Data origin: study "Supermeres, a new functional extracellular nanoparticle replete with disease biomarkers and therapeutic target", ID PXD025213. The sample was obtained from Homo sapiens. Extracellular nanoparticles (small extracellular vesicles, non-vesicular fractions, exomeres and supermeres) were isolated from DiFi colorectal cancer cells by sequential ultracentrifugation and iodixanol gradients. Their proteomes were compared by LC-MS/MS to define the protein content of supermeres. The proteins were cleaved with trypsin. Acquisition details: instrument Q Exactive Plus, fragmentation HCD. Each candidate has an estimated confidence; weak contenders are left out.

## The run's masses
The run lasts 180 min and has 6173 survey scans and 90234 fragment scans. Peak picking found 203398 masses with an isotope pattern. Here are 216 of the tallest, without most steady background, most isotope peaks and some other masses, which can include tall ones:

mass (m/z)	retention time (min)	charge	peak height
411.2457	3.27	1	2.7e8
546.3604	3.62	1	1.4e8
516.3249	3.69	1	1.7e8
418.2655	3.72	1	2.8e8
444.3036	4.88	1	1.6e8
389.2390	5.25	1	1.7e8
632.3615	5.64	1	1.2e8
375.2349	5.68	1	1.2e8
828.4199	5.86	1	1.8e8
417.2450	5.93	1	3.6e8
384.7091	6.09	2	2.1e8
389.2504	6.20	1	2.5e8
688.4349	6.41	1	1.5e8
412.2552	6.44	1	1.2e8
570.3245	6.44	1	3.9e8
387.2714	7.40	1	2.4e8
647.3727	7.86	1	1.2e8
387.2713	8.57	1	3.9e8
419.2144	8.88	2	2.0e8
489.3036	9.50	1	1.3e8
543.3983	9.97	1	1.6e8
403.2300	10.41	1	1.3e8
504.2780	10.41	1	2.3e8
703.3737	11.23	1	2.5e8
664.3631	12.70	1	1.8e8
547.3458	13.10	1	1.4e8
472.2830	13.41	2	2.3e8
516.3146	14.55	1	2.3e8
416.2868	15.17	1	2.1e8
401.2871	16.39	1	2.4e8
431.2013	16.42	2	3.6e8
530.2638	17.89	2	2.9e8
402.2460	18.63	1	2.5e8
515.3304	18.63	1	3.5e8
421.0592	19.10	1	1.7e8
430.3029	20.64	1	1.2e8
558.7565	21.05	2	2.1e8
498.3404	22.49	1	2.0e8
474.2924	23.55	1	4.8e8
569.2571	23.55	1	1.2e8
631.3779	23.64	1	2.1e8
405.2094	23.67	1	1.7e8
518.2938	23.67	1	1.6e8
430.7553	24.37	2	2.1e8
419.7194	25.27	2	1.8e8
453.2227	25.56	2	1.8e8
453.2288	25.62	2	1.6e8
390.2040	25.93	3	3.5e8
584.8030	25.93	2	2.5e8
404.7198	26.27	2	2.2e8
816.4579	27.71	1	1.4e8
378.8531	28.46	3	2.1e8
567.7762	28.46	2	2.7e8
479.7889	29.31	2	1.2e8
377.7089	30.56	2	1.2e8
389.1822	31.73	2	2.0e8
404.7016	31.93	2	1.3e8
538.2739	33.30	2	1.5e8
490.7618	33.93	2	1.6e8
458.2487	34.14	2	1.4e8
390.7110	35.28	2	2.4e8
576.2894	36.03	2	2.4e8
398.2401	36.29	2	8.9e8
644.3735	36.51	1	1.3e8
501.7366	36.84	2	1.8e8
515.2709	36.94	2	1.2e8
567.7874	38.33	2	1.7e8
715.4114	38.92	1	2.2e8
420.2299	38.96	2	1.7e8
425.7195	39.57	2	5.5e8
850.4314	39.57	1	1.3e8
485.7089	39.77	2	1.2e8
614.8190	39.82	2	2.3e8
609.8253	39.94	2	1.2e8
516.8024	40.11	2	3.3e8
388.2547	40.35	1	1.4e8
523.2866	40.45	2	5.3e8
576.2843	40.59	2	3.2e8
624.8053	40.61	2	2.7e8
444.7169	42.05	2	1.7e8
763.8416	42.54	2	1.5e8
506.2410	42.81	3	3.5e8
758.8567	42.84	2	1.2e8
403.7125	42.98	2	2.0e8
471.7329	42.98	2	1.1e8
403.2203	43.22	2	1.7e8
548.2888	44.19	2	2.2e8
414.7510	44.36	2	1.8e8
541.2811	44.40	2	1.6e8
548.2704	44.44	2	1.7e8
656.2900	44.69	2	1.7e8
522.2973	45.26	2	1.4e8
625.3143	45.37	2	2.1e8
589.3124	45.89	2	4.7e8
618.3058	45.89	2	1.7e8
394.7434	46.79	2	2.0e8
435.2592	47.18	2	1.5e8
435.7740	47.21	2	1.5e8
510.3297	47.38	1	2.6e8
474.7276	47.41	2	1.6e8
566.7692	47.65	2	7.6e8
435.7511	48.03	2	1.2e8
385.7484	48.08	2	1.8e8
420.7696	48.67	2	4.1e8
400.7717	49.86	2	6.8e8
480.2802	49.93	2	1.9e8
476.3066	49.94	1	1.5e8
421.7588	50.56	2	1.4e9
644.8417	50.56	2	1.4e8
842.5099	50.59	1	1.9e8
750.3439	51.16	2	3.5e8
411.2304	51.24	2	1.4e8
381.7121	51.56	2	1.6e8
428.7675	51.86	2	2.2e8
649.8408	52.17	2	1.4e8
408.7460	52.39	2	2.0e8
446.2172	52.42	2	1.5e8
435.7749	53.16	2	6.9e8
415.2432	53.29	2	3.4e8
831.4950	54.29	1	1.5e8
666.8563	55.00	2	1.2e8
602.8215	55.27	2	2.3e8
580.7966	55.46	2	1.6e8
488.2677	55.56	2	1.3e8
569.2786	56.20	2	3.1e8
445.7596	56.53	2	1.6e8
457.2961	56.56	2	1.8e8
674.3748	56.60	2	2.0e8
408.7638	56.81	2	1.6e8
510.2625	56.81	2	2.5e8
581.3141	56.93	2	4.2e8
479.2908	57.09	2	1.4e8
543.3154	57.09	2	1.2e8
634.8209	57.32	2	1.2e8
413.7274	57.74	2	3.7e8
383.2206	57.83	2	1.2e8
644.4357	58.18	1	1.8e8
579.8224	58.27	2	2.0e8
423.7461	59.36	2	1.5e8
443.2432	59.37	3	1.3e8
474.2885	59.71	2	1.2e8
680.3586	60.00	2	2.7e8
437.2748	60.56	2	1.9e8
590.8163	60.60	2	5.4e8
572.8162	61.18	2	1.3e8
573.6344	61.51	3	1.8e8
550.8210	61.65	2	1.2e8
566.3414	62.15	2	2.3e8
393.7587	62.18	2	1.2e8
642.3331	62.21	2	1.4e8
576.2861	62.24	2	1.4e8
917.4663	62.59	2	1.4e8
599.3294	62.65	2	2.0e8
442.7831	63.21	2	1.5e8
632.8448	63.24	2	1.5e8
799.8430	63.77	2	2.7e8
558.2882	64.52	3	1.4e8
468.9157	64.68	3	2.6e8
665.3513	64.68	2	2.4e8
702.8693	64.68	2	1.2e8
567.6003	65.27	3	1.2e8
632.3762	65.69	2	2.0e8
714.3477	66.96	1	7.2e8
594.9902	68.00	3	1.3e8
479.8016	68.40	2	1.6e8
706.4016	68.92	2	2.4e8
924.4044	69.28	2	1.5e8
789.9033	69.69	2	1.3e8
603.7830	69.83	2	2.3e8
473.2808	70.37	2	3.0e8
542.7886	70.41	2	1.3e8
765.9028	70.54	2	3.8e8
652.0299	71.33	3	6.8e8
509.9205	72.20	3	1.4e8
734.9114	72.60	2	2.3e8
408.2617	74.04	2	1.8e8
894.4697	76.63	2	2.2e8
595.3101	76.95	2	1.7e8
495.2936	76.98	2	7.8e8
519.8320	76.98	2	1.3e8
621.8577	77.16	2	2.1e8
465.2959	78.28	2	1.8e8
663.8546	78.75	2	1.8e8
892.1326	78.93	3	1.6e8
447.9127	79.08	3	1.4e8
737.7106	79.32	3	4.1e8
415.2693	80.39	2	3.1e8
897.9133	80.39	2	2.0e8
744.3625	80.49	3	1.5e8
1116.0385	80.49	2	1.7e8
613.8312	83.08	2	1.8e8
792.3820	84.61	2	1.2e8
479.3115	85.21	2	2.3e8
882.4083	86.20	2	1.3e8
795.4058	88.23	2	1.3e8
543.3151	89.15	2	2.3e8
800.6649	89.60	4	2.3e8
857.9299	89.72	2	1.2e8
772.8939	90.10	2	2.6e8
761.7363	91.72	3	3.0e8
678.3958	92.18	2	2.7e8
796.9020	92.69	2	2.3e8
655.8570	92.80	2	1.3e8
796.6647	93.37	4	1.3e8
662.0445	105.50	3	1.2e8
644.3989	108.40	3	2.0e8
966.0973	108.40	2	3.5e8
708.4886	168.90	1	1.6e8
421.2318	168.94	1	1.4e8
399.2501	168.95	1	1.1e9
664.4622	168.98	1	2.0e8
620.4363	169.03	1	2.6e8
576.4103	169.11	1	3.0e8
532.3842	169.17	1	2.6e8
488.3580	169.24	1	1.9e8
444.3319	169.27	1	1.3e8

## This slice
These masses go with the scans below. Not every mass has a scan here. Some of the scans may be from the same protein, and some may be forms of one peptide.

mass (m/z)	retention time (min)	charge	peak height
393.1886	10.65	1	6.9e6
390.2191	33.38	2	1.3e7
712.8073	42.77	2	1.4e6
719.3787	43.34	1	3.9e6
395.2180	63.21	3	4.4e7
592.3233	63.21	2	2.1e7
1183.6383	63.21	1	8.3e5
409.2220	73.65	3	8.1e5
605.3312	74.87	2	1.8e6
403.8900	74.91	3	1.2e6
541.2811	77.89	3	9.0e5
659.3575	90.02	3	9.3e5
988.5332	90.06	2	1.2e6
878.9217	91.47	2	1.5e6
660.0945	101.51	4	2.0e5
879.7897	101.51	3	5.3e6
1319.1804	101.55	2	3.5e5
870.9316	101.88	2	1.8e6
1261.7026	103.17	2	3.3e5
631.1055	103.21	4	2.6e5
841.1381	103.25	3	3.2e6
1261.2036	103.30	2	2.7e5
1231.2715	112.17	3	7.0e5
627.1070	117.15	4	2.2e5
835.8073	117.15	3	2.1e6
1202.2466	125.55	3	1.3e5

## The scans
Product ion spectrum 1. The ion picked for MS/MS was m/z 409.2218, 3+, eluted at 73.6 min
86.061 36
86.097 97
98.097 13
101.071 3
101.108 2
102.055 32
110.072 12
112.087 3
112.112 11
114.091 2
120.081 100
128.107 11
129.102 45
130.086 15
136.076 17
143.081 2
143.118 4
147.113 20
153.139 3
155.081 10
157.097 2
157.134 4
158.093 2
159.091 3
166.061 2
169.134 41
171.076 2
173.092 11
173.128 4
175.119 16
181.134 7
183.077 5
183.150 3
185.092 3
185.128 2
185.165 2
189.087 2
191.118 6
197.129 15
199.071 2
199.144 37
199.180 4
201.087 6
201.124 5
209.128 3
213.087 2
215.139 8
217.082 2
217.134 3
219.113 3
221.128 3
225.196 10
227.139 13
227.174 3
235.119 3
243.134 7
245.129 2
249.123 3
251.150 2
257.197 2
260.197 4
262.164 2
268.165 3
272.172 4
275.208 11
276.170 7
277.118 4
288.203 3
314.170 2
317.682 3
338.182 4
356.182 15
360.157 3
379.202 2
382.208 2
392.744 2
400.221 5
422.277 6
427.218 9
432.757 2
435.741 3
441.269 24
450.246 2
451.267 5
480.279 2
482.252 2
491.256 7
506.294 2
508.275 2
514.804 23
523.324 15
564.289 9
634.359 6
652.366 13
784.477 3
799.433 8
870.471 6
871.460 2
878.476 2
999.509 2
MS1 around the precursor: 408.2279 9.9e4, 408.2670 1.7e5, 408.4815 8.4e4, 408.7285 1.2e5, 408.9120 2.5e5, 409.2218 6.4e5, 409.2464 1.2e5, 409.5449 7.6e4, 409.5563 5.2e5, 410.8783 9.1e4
Explained peaks: 86.061: a(1), 86.097: imm(L/I), 101.108: imm(K), 102.055: imm(E), 120.081: imm(F), 129.102: y(1)-H2O, 130.086: y(1)-NH3, 147.113: y(1), 173.092: int(EA-CO), 183.077: int(EA-H2O), 191.118: int(AF-CO), 199.144: a(2), 201.087: int(EA), 209.128: b(2)-H2O, 215.139: int(LE-CO), 219.113: int(AF), 221.128: int(TF-CO), 227.139: b(2), 243.134: int(LE), 249.123: int(TF), 257.197: y(2)-H2O, 262.164: y(4)^2, 275.208: y(2), 276.170: int(FK), 277.118: int(FE), 314.170: int(LEA), 317.682: y(5)-H2O^2, 356.182: b(3), 400.221: y(6)^2, 422.277: y(3), 427.218: b(4), 435.741: y(7)^2, 491.256: y(8)-H2O^2, 506.294: y(4)-NH3, 523.324: y(4), 634.359: y(5)-H2O, 652.366: y(5), 799.433: y(6), 870.471: y(7), 999.509: y(8)
Peptide: (+42.01)-ALEAFETFKK (0.85)
Source protein: Sorbitol dehydrogenase (SORD, Q00796)

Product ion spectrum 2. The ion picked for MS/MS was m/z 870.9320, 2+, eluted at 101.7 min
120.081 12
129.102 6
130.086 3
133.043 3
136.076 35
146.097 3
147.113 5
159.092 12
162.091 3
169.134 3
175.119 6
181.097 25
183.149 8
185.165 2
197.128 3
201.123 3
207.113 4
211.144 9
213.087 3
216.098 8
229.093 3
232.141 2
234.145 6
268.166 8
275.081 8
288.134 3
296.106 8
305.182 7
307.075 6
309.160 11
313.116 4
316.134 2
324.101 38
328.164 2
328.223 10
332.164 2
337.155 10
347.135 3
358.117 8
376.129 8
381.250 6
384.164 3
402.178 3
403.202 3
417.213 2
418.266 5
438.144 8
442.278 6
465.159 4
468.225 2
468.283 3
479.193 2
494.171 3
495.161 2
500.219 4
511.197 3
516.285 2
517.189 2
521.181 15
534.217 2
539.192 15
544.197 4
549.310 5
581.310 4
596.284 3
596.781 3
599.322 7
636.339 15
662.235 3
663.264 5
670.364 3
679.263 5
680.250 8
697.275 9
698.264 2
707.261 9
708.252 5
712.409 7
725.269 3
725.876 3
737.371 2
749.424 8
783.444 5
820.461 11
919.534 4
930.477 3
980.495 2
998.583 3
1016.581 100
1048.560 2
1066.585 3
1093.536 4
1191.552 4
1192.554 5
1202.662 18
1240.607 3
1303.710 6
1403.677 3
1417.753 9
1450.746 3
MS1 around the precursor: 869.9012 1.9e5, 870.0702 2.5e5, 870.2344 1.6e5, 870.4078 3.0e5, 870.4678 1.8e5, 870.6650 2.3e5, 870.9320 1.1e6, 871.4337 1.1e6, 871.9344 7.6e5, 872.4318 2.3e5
Explained peaks: 129.102: y(1)-H2O, 130.086: y(1)-NH3, 133.043: imm(C(cam)), 136.076: imm(Y), 147.113: y(1), 159.092: imm(W), 169.134: int(PV-CO), 197.128: int(PV), 201.123: int(IS), 216.098: int(NT), 234.145: y(2), 268.166: int(PVA), 275.081: int(C(+57.02)N), 288.134: int(TW), 296.106: a(2), 305.182: y(3), 324.101: b(2), 332.164: int(ISM), 358.117: int(C(+57.02)NT-H2O), 376.129: int(C(+57.02)NT), 381.250: int(PVAI), 402.178: int(NTW), 403.202: int(AISM), 418.266: y(4), 438.144: b(3), 468.283: int(PVAIS), 511.197: a(4), 521.181: b(4)-H2O, 539.192: b(4), 549.310: y(5), 599.322: int(PVAISM), 636.339: y(6), 697.275: a(5), 707.261: b(5)-H2O, 708.252: b(5)-NH3, 725.269: b(5), 749.424: y(7), 820.461: y(8), 919.534: y(9), 1016.581: y(10), 1192.554: b(10), 1202.662: y(11), 1303.710: y(12), 1417.753: y(13)
Peptide: YC(+57.02)NTWPVAISMLASK (0.99)
Source protein: Sorbitol dehydrogenase (SORD, Q00796)

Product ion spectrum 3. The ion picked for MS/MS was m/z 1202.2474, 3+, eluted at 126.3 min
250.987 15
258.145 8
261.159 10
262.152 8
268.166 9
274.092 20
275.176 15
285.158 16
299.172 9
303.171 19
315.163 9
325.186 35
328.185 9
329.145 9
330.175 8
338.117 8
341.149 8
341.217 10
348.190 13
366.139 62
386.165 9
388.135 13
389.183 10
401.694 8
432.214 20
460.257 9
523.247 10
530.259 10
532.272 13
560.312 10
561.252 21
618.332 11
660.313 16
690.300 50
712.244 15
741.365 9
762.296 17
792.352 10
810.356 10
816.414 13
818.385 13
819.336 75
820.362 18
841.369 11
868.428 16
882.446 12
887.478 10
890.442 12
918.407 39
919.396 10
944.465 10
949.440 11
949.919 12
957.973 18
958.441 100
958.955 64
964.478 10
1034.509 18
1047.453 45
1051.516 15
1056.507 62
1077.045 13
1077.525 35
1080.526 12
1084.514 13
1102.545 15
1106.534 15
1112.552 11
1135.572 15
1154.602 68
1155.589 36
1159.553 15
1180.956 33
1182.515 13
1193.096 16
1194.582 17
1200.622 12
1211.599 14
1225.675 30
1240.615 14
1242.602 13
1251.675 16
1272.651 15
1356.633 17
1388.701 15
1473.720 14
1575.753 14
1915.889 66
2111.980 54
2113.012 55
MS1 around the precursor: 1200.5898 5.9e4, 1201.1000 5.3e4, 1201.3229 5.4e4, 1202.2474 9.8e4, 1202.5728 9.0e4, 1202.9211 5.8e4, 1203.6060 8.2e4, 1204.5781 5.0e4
Explained peaks: 261.159: y(2), 275.176: a(2), 285.158: b(2)-H2O, 299.172: int(ANI), 303.171: b(2), 348.190: int(FIS), 388.135: int(EEE), 432.214: b(3), 523.247: y(4), 561.252: b(4), 660.313: y(5), 690.300: b(5), 741.365: y(6)-H2O, 819.336: b(6), 918.407: b(7), 949.440: y(17)-H2O^2, 949.919: y(17)-NH3^2, 958.441: y(17)^2, 1047.453: b(8), 1056.507: y(19)^2, 1154.602: y(10), 1356.633: y(12), 1915.889: b(16), 2111.980: y(19)
Peptide: (+42.01)-IFEEEEVEFISVPVPEFADSDPANIVHDFNK (0.90)
Source protein: Integral membrane protein 2B (ITM2B, Q9Y287)

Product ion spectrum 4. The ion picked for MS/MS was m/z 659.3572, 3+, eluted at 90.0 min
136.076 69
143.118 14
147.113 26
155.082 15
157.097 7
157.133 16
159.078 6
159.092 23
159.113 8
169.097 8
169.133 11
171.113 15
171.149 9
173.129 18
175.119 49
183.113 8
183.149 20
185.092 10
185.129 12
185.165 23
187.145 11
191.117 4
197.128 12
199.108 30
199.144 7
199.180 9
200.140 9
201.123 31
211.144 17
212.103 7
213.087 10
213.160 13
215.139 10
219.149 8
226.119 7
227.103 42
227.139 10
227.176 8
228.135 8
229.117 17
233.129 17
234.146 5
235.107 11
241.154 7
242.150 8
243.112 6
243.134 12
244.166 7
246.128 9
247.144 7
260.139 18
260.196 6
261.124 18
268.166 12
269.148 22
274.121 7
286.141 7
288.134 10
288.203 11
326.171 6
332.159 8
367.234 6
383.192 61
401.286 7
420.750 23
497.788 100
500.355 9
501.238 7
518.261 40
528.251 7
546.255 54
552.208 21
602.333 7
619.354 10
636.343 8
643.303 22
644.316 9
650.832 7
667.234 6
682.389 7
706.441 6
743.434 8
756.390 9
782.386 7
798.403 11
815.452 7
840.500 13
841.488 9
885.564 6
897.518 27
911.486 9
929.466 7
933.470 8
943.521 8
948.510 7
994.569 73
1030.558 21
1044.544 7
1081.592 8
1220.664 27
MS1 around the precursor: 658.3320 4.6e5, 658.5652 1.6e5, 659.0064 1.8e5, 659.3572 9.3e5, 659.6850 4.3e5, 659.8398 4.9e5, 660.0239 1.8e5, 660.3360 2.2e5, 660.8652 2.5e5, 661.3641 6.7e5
Explained peaks: 136.076: imm(Y), 175.119: y(1), 241.154: a(2), 269.148: b(2), 288.203: y(2), 383.192: b(3), 401.286: y(3), 420.750: y(7)^2, 497.788: y(9)^2, 500.355: y(4), 518.261: a(4), 528.251: b(4)-H2O, 546.255: b(4), 643.303: b(5), 743.434: y(6), 756.390: b(6), 840.500: y(7), 897.518: y(8), 994.569: y(9), 1220.664: y(11)
Peptide: (+26.02)-LENYPIPEPGPNEVLLR (0.85)
Source protein: Sorbitol dehydrogenase (SORD, Q00796)

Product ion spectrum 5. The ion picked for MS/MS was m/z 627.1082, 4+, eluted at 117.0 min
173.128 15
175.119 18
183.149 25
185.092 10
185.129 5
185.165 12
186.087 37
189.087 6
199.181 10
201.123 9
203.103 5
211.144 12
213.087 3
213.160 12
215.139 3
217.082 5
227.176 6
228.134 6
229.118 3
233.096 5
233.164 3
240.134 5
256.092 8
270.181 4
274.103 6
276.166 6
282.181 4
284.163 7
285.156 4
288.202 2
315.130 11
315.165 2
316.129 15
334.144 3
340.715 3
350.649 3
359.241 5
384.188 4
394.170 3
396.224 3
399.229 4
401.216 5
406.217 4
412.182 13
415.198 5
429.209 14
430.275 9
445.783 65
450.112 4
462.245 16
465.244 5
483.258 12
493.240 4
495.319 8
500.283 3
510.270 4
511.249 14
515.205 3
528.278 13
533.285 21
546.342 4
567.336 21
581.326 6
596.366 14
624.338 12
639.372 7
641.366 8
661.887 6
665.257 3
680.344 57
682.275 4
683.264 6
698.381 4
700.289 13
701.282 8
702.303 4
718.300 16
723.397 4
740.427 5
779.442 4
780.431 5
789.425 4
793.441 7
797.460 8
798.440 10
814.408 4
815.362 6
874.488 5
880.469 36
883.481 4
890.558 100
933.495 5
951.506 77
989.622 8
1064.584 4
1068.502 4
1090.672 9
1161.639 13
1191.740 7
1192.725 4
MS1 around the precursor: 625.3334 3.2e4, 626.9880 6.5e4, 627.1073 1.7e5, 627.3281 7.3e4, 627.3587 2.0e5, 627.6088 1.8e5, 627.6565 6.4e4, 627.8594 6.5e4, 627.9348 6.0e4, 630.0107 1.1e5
Explained peaks: 175.119: y(1), 228.134: int(GLG), 256.092: int(GSE-H2O), 270.181: int(LVG), 274.103: int(GSE), 285.156: int(GNL), 288.202: y(2), 315.165: int(GLGS), 316.129: b(4), 334.144: int(MTT), 340.715: y(6)^2, 359.241: y(3), 401.216: a(5), 412.182: b(5)-NH3, 429.209: b(5), 430.275: y(4), 445.783: y(8)^2, 495.319: y(9)^2, 500.283: a(6), 510.270: b(6)-H2O, 511.249: b(6)-NH3, 528.278: b(6), 567.336: y(5), 596.366: y(11)^2, 624.338: b(7)-NH3, 641.366: b(7), 661.887: y(12)^2, 723.397: b(8)-NH3, 740.427: b(8), 779.442: b(9)-H2O, 780.431: b(9)-NH3, 789.425: y(15)-H2O^2, 797.460: b(9), 798.440: y(15)^2, 874.488: y(17)-H2O^2, 883.481: y(17)^2, 890.558: y(8), 989.622: y(9), 1090.672: y(10), 1191.740: y(11)
Peptide: SGGNLVLVGLGSEMTTVPLLHAAIR (0.99)
Source protein: Sorbitol dehydrogenase (SORD, Q00796)
Looks chimeric with: GQETSTNPIASIFAWTR, 3+, precursor 626.99. Ions: 186.087: b(2), 276.166: y(2), 315.130: b(3), 462.245: y(3), 533.285: y(4), 718.300: b(7), 793.441: y(6), 880.469: y(7), 951.506: y(8), 1064.584: y(9), 1161.639: y(10)

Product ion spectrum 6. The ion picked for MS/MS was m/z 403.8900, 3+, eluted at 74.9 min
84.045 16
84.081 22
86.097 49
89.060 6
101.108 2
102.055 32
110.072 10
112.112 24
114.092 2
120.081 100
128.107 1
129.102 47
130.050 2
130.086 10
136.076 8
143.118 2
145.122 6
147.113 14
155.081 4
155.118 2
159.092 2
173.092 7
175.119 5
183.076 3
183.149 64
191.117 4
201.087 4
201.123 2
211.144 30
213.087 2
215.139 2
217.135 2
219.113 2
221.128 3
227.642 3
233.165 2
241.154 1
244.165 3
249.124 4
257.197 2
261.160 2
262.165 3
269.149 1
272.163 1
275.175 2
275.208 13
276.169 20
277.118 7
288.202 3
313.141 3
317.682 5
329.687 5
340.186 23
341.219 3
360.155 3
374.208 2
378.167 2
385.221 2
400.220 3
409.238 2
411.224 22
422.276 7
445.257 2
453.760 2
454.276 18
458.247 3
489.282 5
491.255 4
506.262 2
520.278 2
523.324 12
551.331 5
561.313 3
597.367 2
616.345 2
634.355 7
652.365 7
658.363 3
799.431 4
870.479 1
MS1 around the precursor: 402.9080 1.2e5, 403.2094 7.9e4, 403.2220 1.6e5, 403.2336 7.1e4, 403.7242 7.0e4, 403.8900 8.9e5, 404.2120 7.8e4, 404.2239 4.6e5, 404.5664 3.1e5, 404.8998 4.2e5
Relative to scan 1, the neutral mass is about 16.00 Da lighter. The peaks in common include that scan's y(2), y(3), y(4), y(4)^2, y(5), y(6), y(6)^2 and y(7). Shifted by that mass: scan 1's b(2) to 211.144, b(3) to 340.186, b(4) to 411.224.
Explained peaks: 84.045: imm(E-H2O), 84.081: imm(K-NH3), 86.097: imm(L/I), 101.108: imm(K), 102.055: imm(E), 120.081: imm(F), 129.102: y(1)-H2O, 130.086: y(1)-NH3, 147.113: y(1), 173.092: int(EA-CO), 183.076: int(EA-H2O), 183.149: a(2), 191.117: int(AF-CO), 201.087: int(EA), 211.144: b(2), 219.113: int(AF), 221.128: int(TF-CO), 249.124: int(TF), 257.197: y(2)-H2O, 262.165: y(4)^2, 275.208: y(2), 276.169: int(FK), 277.118: int(FE), 317.682: y(5)-H2O^2, 340.186: b(3), 360.155: int(FET-H2O), 378.167: int(FET), 400.220: y(6)^2, 411.224: b(4), 422.276: y(3), 491.255: y(8)-H2O^2, 506.262: int(ETFK), 523.324: y(4), 634.355: y(5)-H2O, 652.365: y(5), 799.431: y(6), 870.479: y(7)
Peptide: (+26.02)-ALEAFETFKK (0.90)
Source protein: Sorbitol dehydrogenase (SORD, Q00796)

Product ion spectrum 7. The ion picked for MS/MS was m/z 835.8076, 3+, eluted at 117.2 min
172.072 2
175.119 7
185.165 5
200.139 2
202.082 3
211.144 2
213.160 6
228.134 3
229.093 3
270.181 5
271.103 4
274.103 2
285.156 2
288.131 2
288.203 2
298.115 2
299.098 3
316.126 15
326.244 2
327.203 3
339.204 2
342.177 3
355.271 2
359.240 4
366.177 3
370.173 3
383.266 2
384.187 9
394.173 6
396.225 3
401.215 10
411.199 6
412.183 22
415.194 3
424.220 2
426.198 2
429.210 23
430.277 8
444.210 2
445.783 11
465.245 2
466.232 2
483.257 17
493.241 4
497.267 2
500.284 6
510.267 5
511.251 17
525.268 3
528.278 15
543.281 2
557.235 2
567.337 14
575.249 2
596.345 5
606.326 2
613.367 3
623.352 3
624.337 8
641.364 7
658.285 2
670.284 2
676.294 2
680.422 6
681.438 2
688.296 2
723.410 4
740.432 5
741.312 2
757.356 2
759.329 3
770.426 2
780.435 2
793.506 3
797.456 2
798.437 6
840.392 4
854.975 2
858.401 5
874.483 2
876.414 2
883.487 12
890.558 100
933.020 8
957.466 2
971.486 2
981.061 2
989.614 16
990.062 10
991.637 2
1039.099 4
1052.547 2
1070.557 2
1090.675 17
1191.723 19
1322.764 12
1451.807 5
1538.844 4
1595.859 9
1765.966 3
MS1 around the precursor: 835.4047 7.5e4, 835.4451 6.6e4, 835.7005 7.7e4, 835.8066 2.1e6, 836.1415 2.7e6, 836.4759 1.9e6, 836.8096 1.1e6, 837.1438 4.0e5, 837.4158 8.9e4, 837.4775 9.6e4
The same neutral mass as scan 5, at another charge and at about the same time. The peaks in common include scan 5's y(4), y(5), y(8), y(8)^2, y(10), y(11), y(15)^2 and y(17)^2.
Explained peaks: 172.072: int(GN), 175.119: y(1), 185.165: int(LV-CO), 200.139: int(NL-CO), 202.082: b(3), 211.144: int(PL), 213.160: int(LV), 228.134: int(NL), 229.093: int(GGN), 270.181: int(LVG), 274.103: int(GSE), 285.156: int(GNL), 288.131: a(4), 288.203: y(2), 298.115: b(4)-H2O, 299.098: b(4)-NH3, 316.126: b(4), 326.244: int(LVL), 327.203: int(NLV), 342.177: int(GGNL), 359.240: y(3), 383.266: int(LVGL), 401.215: a(5), 411.199: b(5)-H2O, 412.183: b(5)-NH3, 429.210: b(5), 430.277: y(4), 445.783: y(8)^2, 500.284: a(6), 510.267: b(6)-H2O, 511.251: b(6)-NH3, 528.278: b(6), 567.337: y(5), 613.367: a(7), 623.352: b(7)-H2O, 624.337: b(7)-NH3, 641.364: b(7), 680.422: y(6), 723.410: b(8)-NH3, 740.432: b(8), 793.506: y(7), 797.456: b(9), 798.437: y(15)^2, 854.975: y(16)^2, 874.483: y(17)-H2O^2, 883.487: y(17)^2, 890.558: y(8), 933.020: y(18)^2, 1039.099: y(20)^2, 1090.675: y(10), 1191.723: y(11), 1322.764: y(12), 1451.807: y(13), 1538.844: y(14), 1595.859: y(15), 1765.966: y(17)
Peptide: SGGNLVLVGLGSEMTTVPLLHAAIR (0.99)
Source protein: Sorbitol dehydrogenase (SORD, Q00796)

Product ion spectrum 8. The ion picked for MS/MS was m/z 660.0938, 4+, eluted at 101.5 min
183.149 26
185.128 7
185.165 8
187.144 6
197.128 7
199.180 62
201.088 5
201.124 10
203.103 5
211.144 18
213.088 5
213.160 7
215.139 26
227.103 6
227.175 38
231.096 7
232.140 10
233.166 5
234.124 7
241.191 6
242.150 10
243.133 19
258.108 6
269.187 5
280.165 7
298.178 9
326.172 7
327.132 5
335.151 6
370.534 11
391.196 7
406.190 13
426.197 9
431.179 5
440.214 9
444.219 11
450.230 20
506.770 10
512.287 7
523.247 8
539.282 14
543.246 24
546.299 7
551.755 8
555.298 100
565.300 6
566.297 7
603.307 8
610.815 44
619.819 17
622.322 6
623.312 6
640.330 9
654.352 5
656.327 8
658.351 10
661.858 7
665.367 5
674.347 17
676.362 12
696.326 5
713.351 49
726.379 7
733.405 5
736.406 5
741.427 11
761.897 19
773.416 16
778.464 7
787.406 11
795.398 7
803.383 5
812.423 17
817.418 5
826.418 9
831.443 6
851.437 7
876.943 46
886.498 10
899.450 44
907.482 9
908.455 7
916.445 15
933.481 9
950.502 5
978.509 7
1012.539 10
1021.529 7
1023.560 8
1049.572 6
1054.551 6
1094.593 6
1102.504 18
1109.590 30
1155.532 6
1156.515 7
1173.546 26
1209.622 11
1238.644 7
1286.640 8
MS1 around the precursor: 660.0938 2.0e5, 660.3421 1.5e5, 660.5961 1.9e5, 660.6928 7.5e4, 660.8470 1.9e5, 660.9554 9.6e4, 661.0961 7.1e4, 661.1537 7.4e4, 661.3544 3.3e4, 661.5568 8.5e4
Explained peaks: 183.149: a(2), 185.128: int(AL), 199.180: int(LI-CO), 201.124: int(VT), 211.144: b(2), 213.088: int(PD), 215.139: int(IE-CO), 227.103: int(EP), 227.175: int(LI), 242.150: int(GAL), 243.133: int(IE), 258.108: int(EGA), 298.178: a(3), 326.172: b(3), 327.132: int(PDN), 335.151: y(2), 370.534: y(10)^3, 406.190: y(3), 426.197: int(PDNV), 440.214: b(4), 450.230: y(8)^2, 506.770: y(9)^2, 539.282: b(5), 543.246: y(4), 546.299: y(10)-H2O^2, 555.298: y(10)^2, 610.815: y(11)-H2O^2, 619.819: y(11)^2, 622.322: b(6)-H2O, 623.312: b(6)-NH3, 640.330: b(6), 656.327: y(5), 676.362: y(12)^2, 696.326: y(6)-NH3, 713.351: y(6), 787.406: b(7), 795.398: y(7)-NH3, 812.423: y(7), 899.450: y(8), 916.445: b(8), 1012.539: y(9), 1102.504: b(10), 1109.590: y(10), 1155.532: b(11)-H2O, 1156.515: b(11)-NH3, 1173.546: b(11), 1238.644: y(11), 1286.640: b(12)
Peptide: LPDNVTFEEGALIEPLSVGIHAC(+57.02)R (0.98)
Source protein: Sorbitol dehydrogenase (SORD, Q00796)

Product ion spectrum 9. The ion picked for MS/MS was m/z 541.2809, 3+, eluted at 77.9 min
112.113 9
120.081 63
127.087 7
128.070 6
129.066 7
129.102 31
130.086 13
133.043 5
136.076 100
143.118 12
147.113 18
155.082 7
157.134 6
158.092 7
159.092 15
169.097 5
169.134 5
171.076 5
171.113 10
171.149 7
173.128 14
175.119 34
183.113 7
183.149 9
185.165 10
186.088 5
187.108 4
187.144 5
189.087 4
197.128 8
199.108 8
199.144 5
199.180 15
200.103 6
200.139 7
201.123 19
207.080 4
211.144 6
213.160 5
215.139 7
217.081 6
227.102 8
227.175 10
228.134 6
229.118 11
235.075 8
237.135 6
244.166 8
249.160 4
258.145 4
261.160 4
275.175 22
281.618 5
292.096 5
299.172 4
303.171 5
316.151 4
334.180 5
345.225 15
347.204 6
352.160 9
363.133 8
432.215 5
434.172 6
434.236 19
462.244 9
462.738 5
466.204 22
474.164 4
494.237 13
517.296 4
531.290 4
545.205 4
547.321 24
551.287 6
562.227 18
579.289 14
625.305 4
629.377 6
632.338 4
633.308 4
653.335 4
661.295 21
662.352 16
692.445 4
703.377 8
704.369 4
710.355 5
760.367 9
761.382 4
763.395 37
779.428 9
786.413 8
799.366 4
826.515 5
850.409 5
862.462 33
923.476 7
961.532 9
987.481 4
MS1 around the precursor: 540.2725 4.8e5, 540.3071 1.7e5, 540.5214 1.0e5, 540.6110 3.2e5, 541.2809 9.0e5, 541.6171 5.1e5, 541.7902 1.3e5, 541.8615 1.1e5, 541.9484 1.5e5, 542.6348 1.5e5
Explained peaks: 158.092: y(1)-NH3, 175.119: y(1), 200.103: int(GAA), 207.080: a(2), 235.075: b(2), 292.096: b(3), 299.172: int(AQV), 316.151: int(VTD), 347.204: y(3), 363.133: b(4), 434.172: b(5), 434.236: y(4), 545.205: b(6)-NH3, 547.321: y(5), 562.227: b(6), 661.295: b(7), 662.352: y(6), 760.367: b(8), 763.395: y(7), 862.462: y(8), 961.532: y(9)
Peptide: AM(+31.99)GAAQVVVTDLSATR (0.85)
Source protein: Sorbitol dehydrogenase (SORD, Q00796)

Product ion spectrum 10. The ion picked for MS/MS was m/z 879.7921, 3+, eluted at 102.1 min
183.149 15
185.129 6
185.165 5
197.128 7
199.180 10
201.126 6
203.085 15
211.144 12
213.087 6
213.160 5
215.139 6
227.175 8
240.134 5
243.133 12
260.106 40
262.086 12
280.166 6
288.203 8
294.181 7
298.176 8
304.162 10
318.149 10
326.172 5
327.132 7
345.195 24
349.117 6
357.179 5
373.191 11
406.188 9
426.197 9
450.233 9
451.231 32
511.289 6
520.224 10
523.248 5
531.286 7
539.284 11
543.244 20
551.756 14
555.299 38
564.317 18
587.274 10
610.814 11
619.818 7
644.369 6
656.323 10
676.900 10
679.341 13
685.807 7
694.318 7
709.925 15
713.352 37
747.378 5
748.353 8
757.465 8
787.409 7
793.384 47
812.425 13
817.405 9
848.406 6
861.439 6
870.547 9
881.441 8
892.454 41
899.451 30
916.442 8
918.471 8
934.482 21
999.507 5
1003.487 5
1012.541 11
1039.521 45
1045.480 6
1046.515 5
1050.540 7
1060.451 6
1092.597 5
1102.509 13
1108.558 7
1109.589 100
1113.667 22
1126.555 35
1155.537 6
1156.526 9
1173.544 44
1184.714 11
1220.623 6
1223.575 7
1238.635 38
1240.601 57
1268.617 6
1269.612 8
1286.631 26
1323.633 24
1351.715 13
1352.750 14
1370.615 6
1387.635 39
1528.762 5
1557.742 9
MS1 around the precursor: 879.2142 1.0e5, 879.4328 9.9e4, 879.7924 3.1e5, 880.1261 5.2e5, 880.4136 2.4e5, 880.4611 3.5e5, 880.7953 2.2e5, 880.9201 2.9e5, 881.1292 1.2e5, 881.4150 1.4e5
Same neutral mass as scan 8, in a different charge state. The peaks in common include that scan's y(7), y(8), y(8)^2, y(9), y(10), y(10)^2, y(11) and y(11)^2.
Explained peaks: 183.149: a(2), 211.144: b(2), 298.176: a(3), 326.172: b(3), 327.132: int(PDN), 357.179: y(6)^2, 406.188: y(3), 426.197: int(PDNV), 450.233: y(8)^2, 511.289: a(5), 539.284: b(5), 543.244: y(4), 555.299: y(10)^2, 610.814: y(11)-H2O^2, 619.818: y(11)^2, 656.323: y(5), 713.352: y(6), 787.409: b(7), 812.425: y(7), 881.441: y(8)-H2O, 899.451: y(8), 916.442: b(8), 999.507: y(18)^2, 1012.541: y(9), 1045.480: b(9), 1102.509: b(10), 1109.589: y(10), 1155.537: b(11)-H2O, 1156.526: b(11)-NH3, 1173.544: b(11), 1220.623: y(11)-H2O, 1238.635: y(11), 1268.617: b(12)-H2O, 1269.612: b(12)-NH3, 1286.631: b(12), 1351.715: y(12), 1528.762: b(14)
Peptide: LPDNVTFEEGALIEPLSVGIHAC(+57.02)R (0.95)
Source protein: Sorbitol dehydrogenase (SORD, Q00796)

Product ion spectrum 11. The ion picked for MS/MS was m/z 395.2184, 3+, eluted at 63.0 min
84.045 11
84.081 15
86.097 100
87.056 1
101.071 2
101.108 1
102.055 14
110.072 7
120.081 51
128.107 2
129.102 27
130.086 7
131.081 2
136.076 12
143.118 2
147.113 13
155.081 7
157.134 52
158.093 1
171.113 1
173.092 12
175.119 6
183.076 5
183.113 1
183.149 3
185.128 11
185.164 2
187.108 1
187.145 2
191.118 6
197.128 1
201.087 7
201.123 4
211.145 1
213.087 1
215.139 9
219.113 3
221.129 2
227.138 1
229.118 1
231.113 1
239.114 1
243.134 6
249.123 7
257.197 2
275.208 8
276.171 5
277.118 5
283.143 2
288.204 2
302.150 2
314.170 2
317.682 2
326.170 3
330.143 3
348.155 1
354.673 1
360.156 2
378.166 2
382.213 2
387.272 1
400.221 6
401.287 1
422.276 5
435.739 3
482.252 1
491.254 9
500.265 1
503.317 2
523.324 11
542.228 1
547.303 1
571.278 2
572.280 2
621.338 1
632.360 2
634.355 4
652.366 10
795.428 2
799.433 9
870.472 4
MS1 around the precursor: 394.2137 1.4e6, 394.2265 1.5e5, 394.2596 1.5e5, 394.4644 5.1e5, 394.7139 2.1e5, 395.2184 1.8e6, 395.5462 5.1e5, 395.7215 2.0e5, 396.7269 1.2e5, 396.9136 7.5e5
Relative to scan 6, this peptide measures about 26.01 Da lighter. Shared peaks include scan 6's y(1), y(2), y(3), y(4), y(5), y(6), y(6)^2 and y(7). Moved by the same mass: scan 6's b(2) to 185.128, b(3) to 314.170.
Explained peaks: 84.045: imm(E-H2O), 84.081: imm(K-NH3), 86.097: imm(L/I), 101.108: imm(K), 102.055: imm(E), 120.081: imm(F), 129.102: y(1)-H2O, 130.086: y(1)-NH3, 147.113: y(1), 157.134: a(2), 173.092: int(EA-CO), 183.076: int(EA-H2O), 185.128: b(2), 191.118: int(AF-CO), 201.087: int(EA), 215.139: int(LE-CO), 219.113: int(AF), 221.129: int(TF-CO), 231.113: int(TF-H2O), 243.134: int(LE), 249.123: int(TF), 257.197: y(2)-H2O, 275.208: y(2), 276.171: int(FK), 277.118: int(FE), 314.170: b(3), 317.682: y(5)-H2O^2, 330.143: int(EAF-H2O), 348.155: int(EAF), 360.156: int(FET-H2O), 378.166: int(FET), 400.221: y(6)^2, 422.276: y(3), 435.739: y(7)^2, 491.254: y(8)-H2O^2, 500.265: y(8)^2, 523.324: y(4), 634.355: y(5)-H2O, 652.366: y(5), 799.433: y(6), 870.472: y(7)
Peptide: ALEAFETFKK (0.99)
Source protein: Sorbitol dehydrogenase (SORD, Q00796)

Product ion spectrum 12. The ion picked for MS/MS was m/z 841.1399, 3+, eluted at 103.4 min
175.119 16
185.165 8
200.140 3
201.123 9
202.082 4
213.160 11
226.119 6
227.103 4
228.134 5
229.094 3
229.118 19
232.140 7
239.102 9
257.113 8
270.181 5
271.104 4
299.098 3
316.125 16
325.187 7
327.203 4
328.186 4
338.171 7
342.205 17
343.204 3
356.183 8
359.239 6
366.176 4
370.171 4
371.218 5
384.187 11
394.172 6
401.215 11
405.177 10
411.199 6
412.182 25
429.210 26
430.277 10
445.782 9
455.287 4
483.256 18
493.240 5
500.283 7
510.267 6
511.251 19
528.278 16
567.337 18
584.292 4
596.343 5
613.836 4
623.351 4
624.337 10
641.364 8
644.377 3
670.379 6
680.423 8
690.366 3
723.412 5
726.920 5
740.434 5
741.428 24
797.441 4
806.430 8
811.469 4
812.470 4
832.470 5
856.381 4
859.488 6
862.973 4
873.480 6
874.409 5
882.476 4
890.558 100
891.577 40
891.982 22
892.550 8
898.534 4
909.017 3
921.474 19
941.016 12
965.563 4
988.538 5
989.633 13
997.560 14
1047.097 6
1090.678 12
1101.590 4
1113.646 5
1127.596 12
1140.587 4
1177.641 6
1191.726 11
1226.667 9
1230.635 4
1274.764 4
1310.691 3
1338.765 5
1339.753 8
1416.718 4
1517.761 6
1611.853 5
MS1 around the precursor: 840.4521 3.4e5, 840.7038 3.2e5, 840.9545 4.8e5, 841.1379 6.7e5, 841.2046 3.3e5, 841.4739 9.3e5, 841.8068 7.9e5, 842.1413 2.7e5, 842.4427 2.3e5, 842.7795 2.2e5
Compared with scan 5, this peptide measures about 15.99 Da heavier. Shared peaks include that scan's y(3), y(4), y(5), y(8), y(8)^2, y(9), y(10) and y(11). Shifted by that mass, divided by the ion's charge: that scan's y(15)^2 to 806.430.
Explained peaks: 175.119: y(1), 185.165: int(LV-CO), 200.140: int(NL-CO), 201.123: int(TV), 202.082: b(3), 213.160: int(LV), 228.134: int(NL), 229.094: int(GGN), 270.181: int(LVG), 299.098: b(4)-NH3, 316.125: b(4), 327.203: int(NLV), 359.239: y(3), 401.215: a(5), 411.199: b(5)-H2O, 412.182: b(5)-NH3, 429.210: b(5), 430.277: y(4), 445.782: y(8)^2, 500.283: a(6), 510.267: b(6)-H2O, 511.251: b(6)-NH3, 528.278: b(6), 567.337: y(5), 623.351: b(7)-H2O, 624.337: b(7)-NH3, 641.364: b(7), 680.423: y(6), 740.434: b(8), 806.430: y(15)^2, 862.973: y(16)^2, 882.476: y(17)-H2O^2, 890.558: y(8), 909.017: y(18)-CH4SO^2, 941.016: y(18)^2, 965.563: y(19)-CH4SO^2, 989.633: y(9), 997.560: y(19)^2, 1047.097: y(20)^2, 1090.678: y(10), 1191.726: y(11), 1274.764: y(12)-CH4SO, 1338.765: y(12), 1611.853: y(15)
Peptide: SGGNLVLVGLGSEM(+15.99)TTVPLLHAAIR (0.99)
Source protein: Sorbitol dehydrogenase (SORD, Q00796)

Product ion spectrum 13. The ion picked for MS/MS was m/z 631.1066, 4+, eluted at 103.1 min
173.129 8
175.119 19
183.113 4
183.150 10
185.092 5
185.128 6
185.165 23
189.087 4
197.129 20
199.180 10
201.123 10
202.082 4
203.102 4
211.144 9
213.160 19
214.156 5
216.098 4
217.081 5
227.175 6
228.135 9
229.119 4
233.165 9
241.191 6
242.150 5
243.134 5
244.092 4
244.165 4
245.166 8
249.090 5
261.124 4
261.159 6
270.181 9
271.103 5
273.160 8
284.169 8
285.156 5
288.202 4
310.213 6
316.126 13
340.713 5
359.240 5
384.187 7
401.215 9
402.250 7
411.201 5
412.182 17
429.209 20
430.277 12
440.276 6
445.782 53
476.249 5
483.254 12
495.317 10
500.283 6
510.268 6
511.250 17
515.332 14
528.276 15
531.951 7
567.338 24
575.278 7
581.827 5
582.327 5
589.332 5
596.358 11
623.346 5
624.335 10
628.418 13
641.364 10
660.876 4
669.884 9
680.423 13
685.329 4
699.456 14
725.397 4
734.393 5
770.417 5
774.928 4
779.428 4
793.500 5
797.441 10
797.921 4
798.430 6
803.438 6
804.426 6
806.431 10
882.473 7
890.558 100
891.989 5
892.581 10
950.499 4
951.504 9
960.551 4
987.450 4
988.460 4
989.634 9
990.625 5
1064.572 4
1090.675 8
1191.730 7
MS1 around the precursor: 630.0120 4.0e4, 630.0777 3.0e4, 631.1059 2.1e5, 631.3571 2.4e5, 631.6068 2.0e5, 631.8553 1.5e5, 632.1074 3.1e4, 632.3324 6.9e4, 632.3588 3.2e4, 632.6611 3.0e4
The same neutral mass as scan 12, at another charge and at about the same time. The peaks in common include that scan's y(5), y(6), y(8), y(8)^2, y(9), y(10), y(11) and y(15)^2.
Explained peaks: 173.129: int(TV-CO), 175.119: y(1), 183.113: int(TV-H2O), 183.150: int(PL-CO), 185.092: int(TT-H2O), 185.128: int(AI), 185.165: int(LV-CO), 189.087: int(SE-CO), 197.129: int(VP), 199.180: int(LL-CO), 201.123: int(TV), 202.082: b(3), 203.102: int(TT), 211.144: int(PL), 213.160: int(LV), 217.081: int(SE), 227.175: int(LL), 228.135: int(NL), 249.090: int(M(+15.99)T), 270.181: int(LVG), 284.169: y(5)^2, 285.156: int(GNL), 288.202: y(2), 310.213: int(VPL), 316.126: b(4), 340.713: y(6)^2, 359.240: y(3), 401.215: a(5), 411.201: b(5)-H2O, 412.182: b(5)-NH3, 429.209: b(5), 430.277: y(4), 445.782: y(8)^2, 495.317: y(9)^2, 500.283: a(6), 510.268: b(6)-H2O, 511.250: b(6)-NH3, 528.276: b(6), 567.338: y(5), 596.358: y(11)^2, 623.346: b(7)-H2O, 624.335: b(7)-NH3, 641.364: b(7), 660.876: y(12)-H2O^2, 669.884: y(12)^2, 680.423: y(6), 725.397: y(13)-H2O^2, 734.393: y(13)^2, 793.500: y(7), 797.441: b(9), 797.921: y(15)-NH3^2, 806.431: y(15)^2, 882.473: y(17)-H2O^2, 890.558: y(8), 989.634: y(9), 1090.675: y(10), 1191.730: y(11)
Peptide: SGGNLVLVGLGSEM(+15.99)TTVPLLHAAIR (0.99)
Source protein: Sorbitol dehydrogenase (SORD, Q00796)

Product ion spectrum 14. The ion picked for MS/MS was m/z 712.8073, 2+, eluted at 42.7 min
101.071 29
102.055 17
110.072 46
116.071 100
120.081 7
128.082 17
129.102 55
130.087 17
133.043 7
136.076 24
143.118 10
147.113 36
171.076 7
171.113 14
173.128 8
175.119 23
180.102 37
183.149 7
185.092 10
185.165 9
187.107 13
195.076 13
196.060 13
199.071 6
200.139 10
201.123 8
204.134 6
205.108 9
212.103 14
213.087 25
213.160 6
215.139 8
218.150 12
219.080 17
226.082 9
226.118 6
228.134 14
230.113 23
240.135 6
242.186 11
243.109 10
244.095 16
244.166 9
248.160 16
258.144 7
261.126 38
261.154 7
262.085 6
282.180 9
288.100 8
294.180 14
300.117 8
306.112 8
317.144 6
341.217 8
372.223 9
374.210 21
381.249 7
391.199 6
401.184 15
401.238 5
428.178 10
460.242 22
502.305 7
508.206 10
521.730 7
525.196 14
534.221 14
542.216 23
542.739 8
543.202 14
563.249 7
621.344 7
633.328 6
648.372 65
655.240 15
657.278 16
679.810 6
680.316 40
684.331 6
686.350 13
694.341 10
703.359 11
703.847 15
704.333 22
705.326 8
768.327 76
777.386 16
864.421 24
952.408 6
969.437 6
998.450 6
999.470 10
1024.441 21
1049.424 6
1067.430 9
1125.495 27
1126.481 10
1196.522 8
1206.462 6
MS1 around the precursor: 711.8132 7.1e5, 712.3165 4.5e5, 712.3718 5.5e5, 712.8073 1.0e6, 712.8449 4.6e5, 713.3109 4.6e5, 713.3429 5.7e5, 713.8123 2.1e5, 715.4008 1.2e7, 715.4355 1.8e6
Explained peaks: 101.071: imm(Q), 116.071: y(1), 212.103: y(2)-H2O, 213.087: y(2)-NH3, 230.113: y(2), 261.126: b(2), 300.117: int(DPS), 374.210: b(3), 428.178: int(PSDQ), 502.305: b(4), 508.206: int(LKC(+47.98)D), 534.221: b(9)^2, 542.216: y(5)-H2O, 543.202: y(5)-NH3, 657.278: y(6), 768.327: b(6), 952.408: b(8), 1049.424: b(9)-H2O, 1067.430: b(9)
Peptide: IM(+15.99)LKC(+47.98)DPSDQNP (0.85)
Source protein: Sorbitol dehydrogenase (SORD, Q00796)

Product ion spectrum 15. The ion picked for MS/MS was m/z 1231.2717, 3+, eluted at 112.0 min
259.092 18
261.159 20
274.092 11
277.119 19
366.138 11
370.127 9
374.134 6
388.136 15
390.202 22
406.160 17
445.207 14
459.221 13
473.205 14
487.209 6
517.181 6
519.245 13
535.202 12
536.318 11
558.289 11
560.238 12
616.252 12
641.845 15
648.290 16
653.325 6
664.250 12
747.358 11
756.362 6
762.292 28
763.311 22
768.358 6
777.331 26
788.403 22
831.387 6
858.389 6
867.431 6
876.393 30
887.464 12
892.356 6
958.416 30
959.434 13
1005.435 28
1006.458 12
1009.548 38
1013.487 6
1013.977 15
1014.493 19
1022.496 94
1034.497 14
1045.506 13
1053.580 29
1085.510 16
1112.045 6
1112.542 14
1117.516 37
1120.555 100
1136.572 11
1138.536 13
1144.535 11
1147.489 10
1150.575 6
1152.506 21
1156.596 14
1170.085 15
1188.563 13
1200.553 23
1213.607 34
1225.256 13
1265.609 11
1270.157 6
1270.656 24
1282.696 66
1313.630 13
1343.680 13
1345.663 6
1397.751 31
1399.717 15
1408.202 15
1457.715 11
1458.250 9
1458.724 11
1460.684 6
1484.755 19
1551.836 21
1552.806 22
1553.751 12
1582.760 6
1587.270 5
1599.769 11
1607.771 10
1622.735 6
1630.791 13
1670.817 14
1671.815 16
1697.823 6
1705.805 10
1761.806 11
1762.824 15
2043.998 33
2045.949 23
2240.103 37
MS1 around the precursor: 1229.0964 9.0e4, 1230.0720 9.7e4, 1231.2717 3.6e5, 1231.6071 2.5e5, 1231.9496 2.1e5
Explained peaks: 259.092: int(EE), 261.159: b(2), 277.119: int(FE), 370.127: int(EEE-H2O), 388.136: int(EEE), 390.202: b(3), 406.160: int(FEE), 445.207: int(PEFA), 517.181: int(EEEE), 519.245: b(4), 535.202: int(FEEE), 536.318: y(4), 560.238: int(PEFAD), 641.845: y(11)^2, 648.290: b(5), 777.331: b(6), 788.403: y(6), 858.389: b(7)-H2O, 876.393: b(7), 887.464: y(7), 1005.435: b(8), 1013.487: y(18)-H2O^2, 1013.977: y(18)-NH3^2, 1022.496: y(18)^2, 1112.045: y(20)-NH3^2, 1112.542: y(20)-NH3^2+i, 1120.555: y(20)^2, 1152.506: b(9), 1170.085: y(21)^2, 1213.607: y(22)^2, 1225.256: parent-NH3^3, 1265.609: b(10), 1270.157: y(23)^2, 1270.656: y(23)^2+i, 1282.696: y(11), 1343.680: y(24)^2, 1408.202: y(25)^2, 1457.715: y(26)^2, 1484.755: y(13), 1582.760: y(14)-NH3, 1599.769: y(14), 1670.817: y(15), 1671.815: y(15)+i, 2043.998: y(18), 2240.103: y(20)
Peptide: IFEEEEVEFISVPVPEFADSDPANIVHDFNKK via the M+1 peak (0.99)
Source protein: Integral membrane protein 2B (ITM2B, Q9Y287)

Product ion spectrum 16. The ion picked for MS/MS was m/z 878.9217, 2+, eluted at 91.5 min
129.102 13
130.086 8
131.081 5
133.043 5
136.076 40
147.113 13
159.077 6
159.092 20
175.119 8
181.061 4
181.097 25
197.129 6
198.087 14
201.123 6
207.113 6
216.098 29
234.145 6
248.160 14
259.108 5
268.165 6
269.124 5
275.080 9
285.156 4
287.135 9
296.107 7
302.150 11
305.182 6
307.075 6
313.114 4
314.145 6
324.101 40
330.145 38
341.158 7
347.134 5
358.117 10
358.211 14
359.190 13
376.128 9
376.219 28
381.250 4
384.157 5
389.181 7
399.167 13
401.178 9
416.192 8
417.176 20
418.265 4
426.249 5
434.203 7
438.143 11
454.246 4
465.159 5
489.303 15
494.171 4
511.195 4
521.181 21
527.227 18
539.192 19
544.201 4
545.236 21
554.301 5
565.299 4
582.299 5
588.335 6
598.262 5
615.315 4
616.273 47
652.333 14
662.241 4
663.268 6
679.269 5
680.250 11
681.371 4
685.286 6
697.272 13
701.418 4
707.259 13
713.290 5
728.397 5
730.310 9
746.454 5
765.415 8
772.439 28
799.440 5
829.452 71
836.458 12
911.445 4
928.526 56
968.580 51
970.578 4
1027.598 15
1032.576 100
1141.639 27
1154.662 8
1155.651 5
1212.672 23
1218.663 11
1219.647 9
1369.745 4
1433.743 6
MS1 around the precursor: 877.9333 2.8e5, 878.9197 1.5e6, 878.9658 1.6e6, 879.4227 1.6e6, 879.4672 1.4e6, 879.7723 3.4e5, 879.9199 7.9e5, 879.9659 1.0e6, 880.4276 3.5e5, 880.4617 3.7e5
Against scan 2, this peptide measures about 15.98 Da heavier. Shared peaks include that scan's b(2), b(3), b(4), y(1), y(2), y(3) and y(4). Moved by the same mass: that scan's y(5) to 565.299, y(6) to 652.333, y(7) to 765.415, y(8) to 836.458, y(10) to 1032.576.
Explained peaks: 129.102: y(1)-H2O, 130.086: y(1)-NH3, 133.043: imm(C(cam)), 136.076: imm(Y), 147.113: y(1), 159.092: imm(W), 234.145: y(2), 268.165: int(PVA), 296.107: a(2), 305.182: y(3), 324.101: b(2), 358.117: int(C(+57.02)NT-H2O), 376.128: int(C(+57.02)NT), 381.250: int(PVAI), 418.265: y(4), 438.143: b(3), 454.246: int(WPVA), 511.195: a(4), 521.181: b(4)-H2O, 539.192: b(4), 565.299: y(5), 588.335: y(6)-CH4SO, 615.315: int(PVAISM(+15.99)), 652.333: y(6), 701.418: y(7)-CH4SO, 707.259: b(5)-H2O, 765.415: y(7), 836.458: y(8), 968.580: y(10)-CH4SO, 1032.576: y(10), 1154.662: y(11)-CH4SO, 1218.663: y(11), 1369.745: y(13)-CH4SO, 1433.743: y(13)
Peptide: YC(+57.02)NTWPVAISM(+15.99)LASK (0.99)
Source protein: Sorbitol dehydrogenase (SORD, Q00796)

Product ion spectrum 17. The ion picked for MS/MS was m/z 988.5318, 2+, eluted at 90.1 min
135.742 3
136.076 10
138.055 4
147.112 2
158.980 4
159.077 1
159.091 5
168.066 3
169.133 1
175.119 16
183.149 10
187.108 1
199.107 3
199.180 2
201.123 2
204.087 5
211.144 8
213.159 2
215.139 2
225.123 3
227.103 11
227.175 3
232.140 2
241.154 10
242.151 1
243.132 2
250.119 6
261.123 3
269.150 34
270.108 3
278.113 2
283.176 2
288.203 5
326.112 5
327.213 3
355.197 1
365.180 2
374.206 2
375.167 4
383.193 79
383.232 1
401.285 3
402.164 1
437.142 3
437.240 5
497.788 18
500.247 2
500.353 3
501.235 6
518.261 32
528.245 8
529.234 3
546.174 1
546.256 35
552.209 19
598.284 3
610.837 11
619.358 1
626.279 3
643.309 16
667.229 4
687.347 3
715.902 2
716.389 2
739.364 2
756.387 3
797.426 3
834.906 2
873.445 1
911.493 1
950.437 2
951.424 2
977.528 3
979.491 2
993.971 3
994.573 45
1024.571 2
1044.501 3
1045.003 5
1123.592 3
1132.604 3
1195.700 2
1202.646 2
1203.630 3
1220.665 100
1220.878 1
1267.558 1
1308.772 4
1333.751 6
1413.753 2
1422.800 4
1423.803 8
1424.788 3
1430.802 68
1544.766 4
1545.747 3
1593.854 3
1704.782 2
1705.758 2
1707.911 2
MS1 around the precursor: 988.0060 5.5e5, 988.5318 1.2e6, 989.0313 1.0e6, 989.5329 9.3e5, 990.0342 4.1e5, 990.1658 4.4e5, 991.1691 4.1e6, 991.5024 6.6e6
The same neutral mass as scan 4, in a different charge state and at about the same time. The peaks in common include that scan's b(6), y(1), y(2), y(3), y(4), y(9), y(9)^2 and y(11).
Explained peaks: 136.076: imm(Y), 175.119: y(1), 183.149: int(PI-CO), 199.107: int(PE-CO), 199.180: int(LL-CO), 211.144: int(PI), 213.159: int(VL), 227.103: int(PE), 227.175: int(LL), 241.154: a(2), 250.119: int(NY-CO), 261.123: int(YP), 269.150: b(2), 278.113: int(NY), 288.203: y(2), 355.197: a(3), 365.180: b(3)-H2O, 374.206: int(YPI), 375.167: int(NYP), 383.193: b(3), 401.285: y(3), 437.240: int(PIPE), 497.788: y(9)^2, 500.353: y(4), 518.261: a(4), 528.245: b(4)-H2O, 529.234: b(4)-NH3, 546.256: b(4), 610.837: y(11)^2, 626.279: b(5)-NH3, 643.309: b(5), 715.902: y(13)^2, 739.364: b(6)-NH3, 756.387: b(6), 797.426: y(14)^2, 977.528: y(9)-NH3, 994.573: y(9), 1202.646: y(11)-H2O, 1203.630: y(11)-NH3, 1220.665: y(11), 1333.751: y(12), 1413.753: y(13)-NH3, 1430.802: y(13), 1593.854: y(14), 1707.911: y(15)
Peptide: (+26.02)-LENYPIPEPGPNEVLLR (0.75)
Source protein: Sorbitol dehydrogenase (SORD, Q00796), if the peptide is right

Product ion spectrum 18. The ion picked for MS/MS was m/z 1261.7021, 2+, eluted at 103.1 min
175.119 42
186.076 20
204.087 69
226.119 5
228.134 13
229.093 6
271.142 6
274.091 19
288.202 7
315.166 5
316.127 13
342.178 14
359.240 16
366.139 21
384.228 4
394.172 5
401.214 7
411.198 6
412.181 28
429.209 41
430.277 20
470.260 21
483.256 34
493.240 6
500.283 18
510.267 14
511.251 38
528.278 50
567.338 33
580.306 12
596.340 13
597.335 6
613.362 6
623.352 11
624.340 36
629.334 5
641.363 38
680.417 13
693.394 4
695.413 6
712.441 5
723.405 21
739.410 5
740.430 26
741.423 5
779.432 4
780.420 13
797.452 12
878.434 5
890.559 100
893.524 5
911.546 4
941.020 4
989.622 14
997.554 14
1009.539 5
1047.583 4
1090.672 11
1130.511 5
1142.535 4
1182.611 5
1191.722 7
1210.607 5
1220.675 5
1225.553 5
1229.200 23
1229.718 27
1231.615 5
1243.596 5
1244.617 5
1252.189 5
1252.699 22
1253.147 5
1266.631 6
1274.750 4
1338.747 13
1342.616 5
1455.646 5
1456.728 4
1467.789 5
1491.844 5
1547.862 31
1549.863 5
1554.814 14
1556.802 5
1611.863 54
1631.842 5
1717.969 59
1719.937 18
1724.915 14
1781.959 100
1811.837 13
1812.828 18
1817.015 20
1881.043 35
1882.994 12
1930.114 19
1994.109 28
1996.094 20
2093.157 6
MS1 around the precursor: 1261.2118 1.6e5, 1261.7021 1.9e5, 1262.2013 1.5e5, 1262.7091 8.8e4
Explained peaks: 175.119: y(1), 228.134: int(NL), 229.093: int(GGN), 288.202: y(2), 315.166: int(GLGS), 316.127: b(4), 342.178: int(GGNL), 359.240: y(3), 401.214: a(5), 411.198: b(5)-H2O, 412.181: b(5)-NH3, 429.209: b(5), 430.277: y(4), 500.283: a(6), 510.267: b(6)-H2O, 511.251: b(6)-NH3, 528.278: b(6), 567.338: y(5), 623.352: b(7)-H2O, 624.340: b(7)-NH3, 641.363: b(7), 680.417: y(6), 723.405: b(8)-NH3, 740.430: b(8), 779.432: b(9)-H2O, 780.420: b(9)-NH3, 797.452: b(9), 890.559: y(8), 941.020: y(18)^2, 989.622: y(9), 997.554: y(19)^2, 1090.672: y(10), 1191.722: y(11), 1229.200: parent-CH4SO^2, 1252.189: parent-H2O^2, 1252.699: parent-NH3^2, 1274.750: y(12)-CH4SO, 1338.747: y(12), 1467.789: y(13), 1547.862: y(15)-CH4SO, 1554.814: y(14), 1611.863: y(15), 1631.842: b(17), 1717.969: y(17)-CH4SO, 1724.915: y(16), 1781.959: y(17), 1881.043: y(18), 1930.114: y(19)-CH4SO, 1994.109: y(19), 2093.157: y(20)
Peptide: SGGNLVLVGLGSEM(+15.99)TTVPLLHAAIR via the M+1 peak (0.99)
Source protein: Sorbitol dehydrogenase (SORD, Q00796)

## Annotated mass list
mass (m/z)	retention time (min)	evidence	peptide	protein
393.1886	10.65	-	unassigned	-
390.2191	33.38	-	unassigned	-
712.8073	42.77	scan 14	IM(+15.99)LKC(+47.98)DPSDQNP	SORD
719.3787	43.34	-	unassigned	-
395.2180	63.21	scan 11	ALEAFETFKK	SORD
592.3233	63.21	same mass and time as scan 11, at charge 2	ALEAFETFKK	SORD
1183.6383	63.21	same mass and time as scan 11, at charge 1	ALEAFETFKK	SORD
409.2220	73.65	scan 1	(+42.01)-ALEAFETFKK	SORD
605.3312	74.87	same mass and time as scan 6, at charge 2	(+26.02)-ALEAFETFKK	SORD
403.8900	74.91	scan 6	(+26.02)-ALEAFETFKK	SORD
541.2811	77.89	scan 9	AM(+31.99)GAAQVVVTDLSATR	SORD
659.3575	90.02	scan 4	(+26.02)-LENYPIPEPGPNEVLLR	SORD
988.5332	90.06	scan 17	(+26.02)-LENYPIPEPGPNEVLLR (uncertain)	SORD, if the peptide is right
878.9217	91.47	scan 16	YC(+57.02)NTWPVAISM(+15.99)LASK	SORD
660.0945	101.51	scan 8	LPDNVTFEEGALIEPLSVGIHAC(+57.02)R	SORD
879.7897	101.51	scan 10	LPDNVTFEEGALIEPLSVGIHAC(+57.02)R	SORD
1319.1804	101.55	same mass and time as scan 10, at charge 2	LPDNVTFEEGALIEPLSVGIHAC(+57.02)R	SORD
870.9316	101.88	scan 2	YC(+57.02)NTWPVAISMLASK	SORD
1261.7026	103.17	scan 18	SGGNLVLVGLGSEM(+15.99)TTVPLLHAAIR via the M+1 peak	SORD
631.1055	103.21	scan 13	SGGNLVLVGLGSEM(+15.99)TTVPLLHAAIR	SORD
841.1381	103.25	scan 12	SGGNLVLVGLGSEM(+15.99)TTVPLLHAAIR	SORD
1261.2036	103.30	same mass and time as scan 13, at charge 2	SGGNLVLVGLGSEM(+15.99)TTVPLLHAAIR	SORD
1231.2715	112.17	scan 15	IFEEEEVEFISVPVPEFADSDPANIVHDFNKK via the M+1 peak	ITM2B
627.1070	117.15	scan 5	SGGNLVLVGLGSEMTTVPLLHAAIR	SORD
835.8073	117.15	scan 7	SGGNLVLVGLGSEMTTVPLLHAAIR	SORD
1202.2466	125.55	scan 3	(+42.01)-IFEEEEVEFISVPVPEFADSDPANIVHDFNK	ITM2B

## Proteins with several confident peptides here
- Scans 1, 2, 4, 5, 6, 7, 8, 9, 10, 11, 12, 13, 14, 16 and 18: 7 peptides of Sorbitol dehydrogenase (SORD, Q00796). These scans cover residues 22-38, 143-166, 194-209, 266-290, 300-314, 331-340 and 346-357 of its 357 residues. Scan 17 may belong here too.
- Scans 3 and 15: 2 peptides of Integral membrane protein 2B (ITM2B, Q9Y287). These scans cover residues 121-152 of its 266 residues.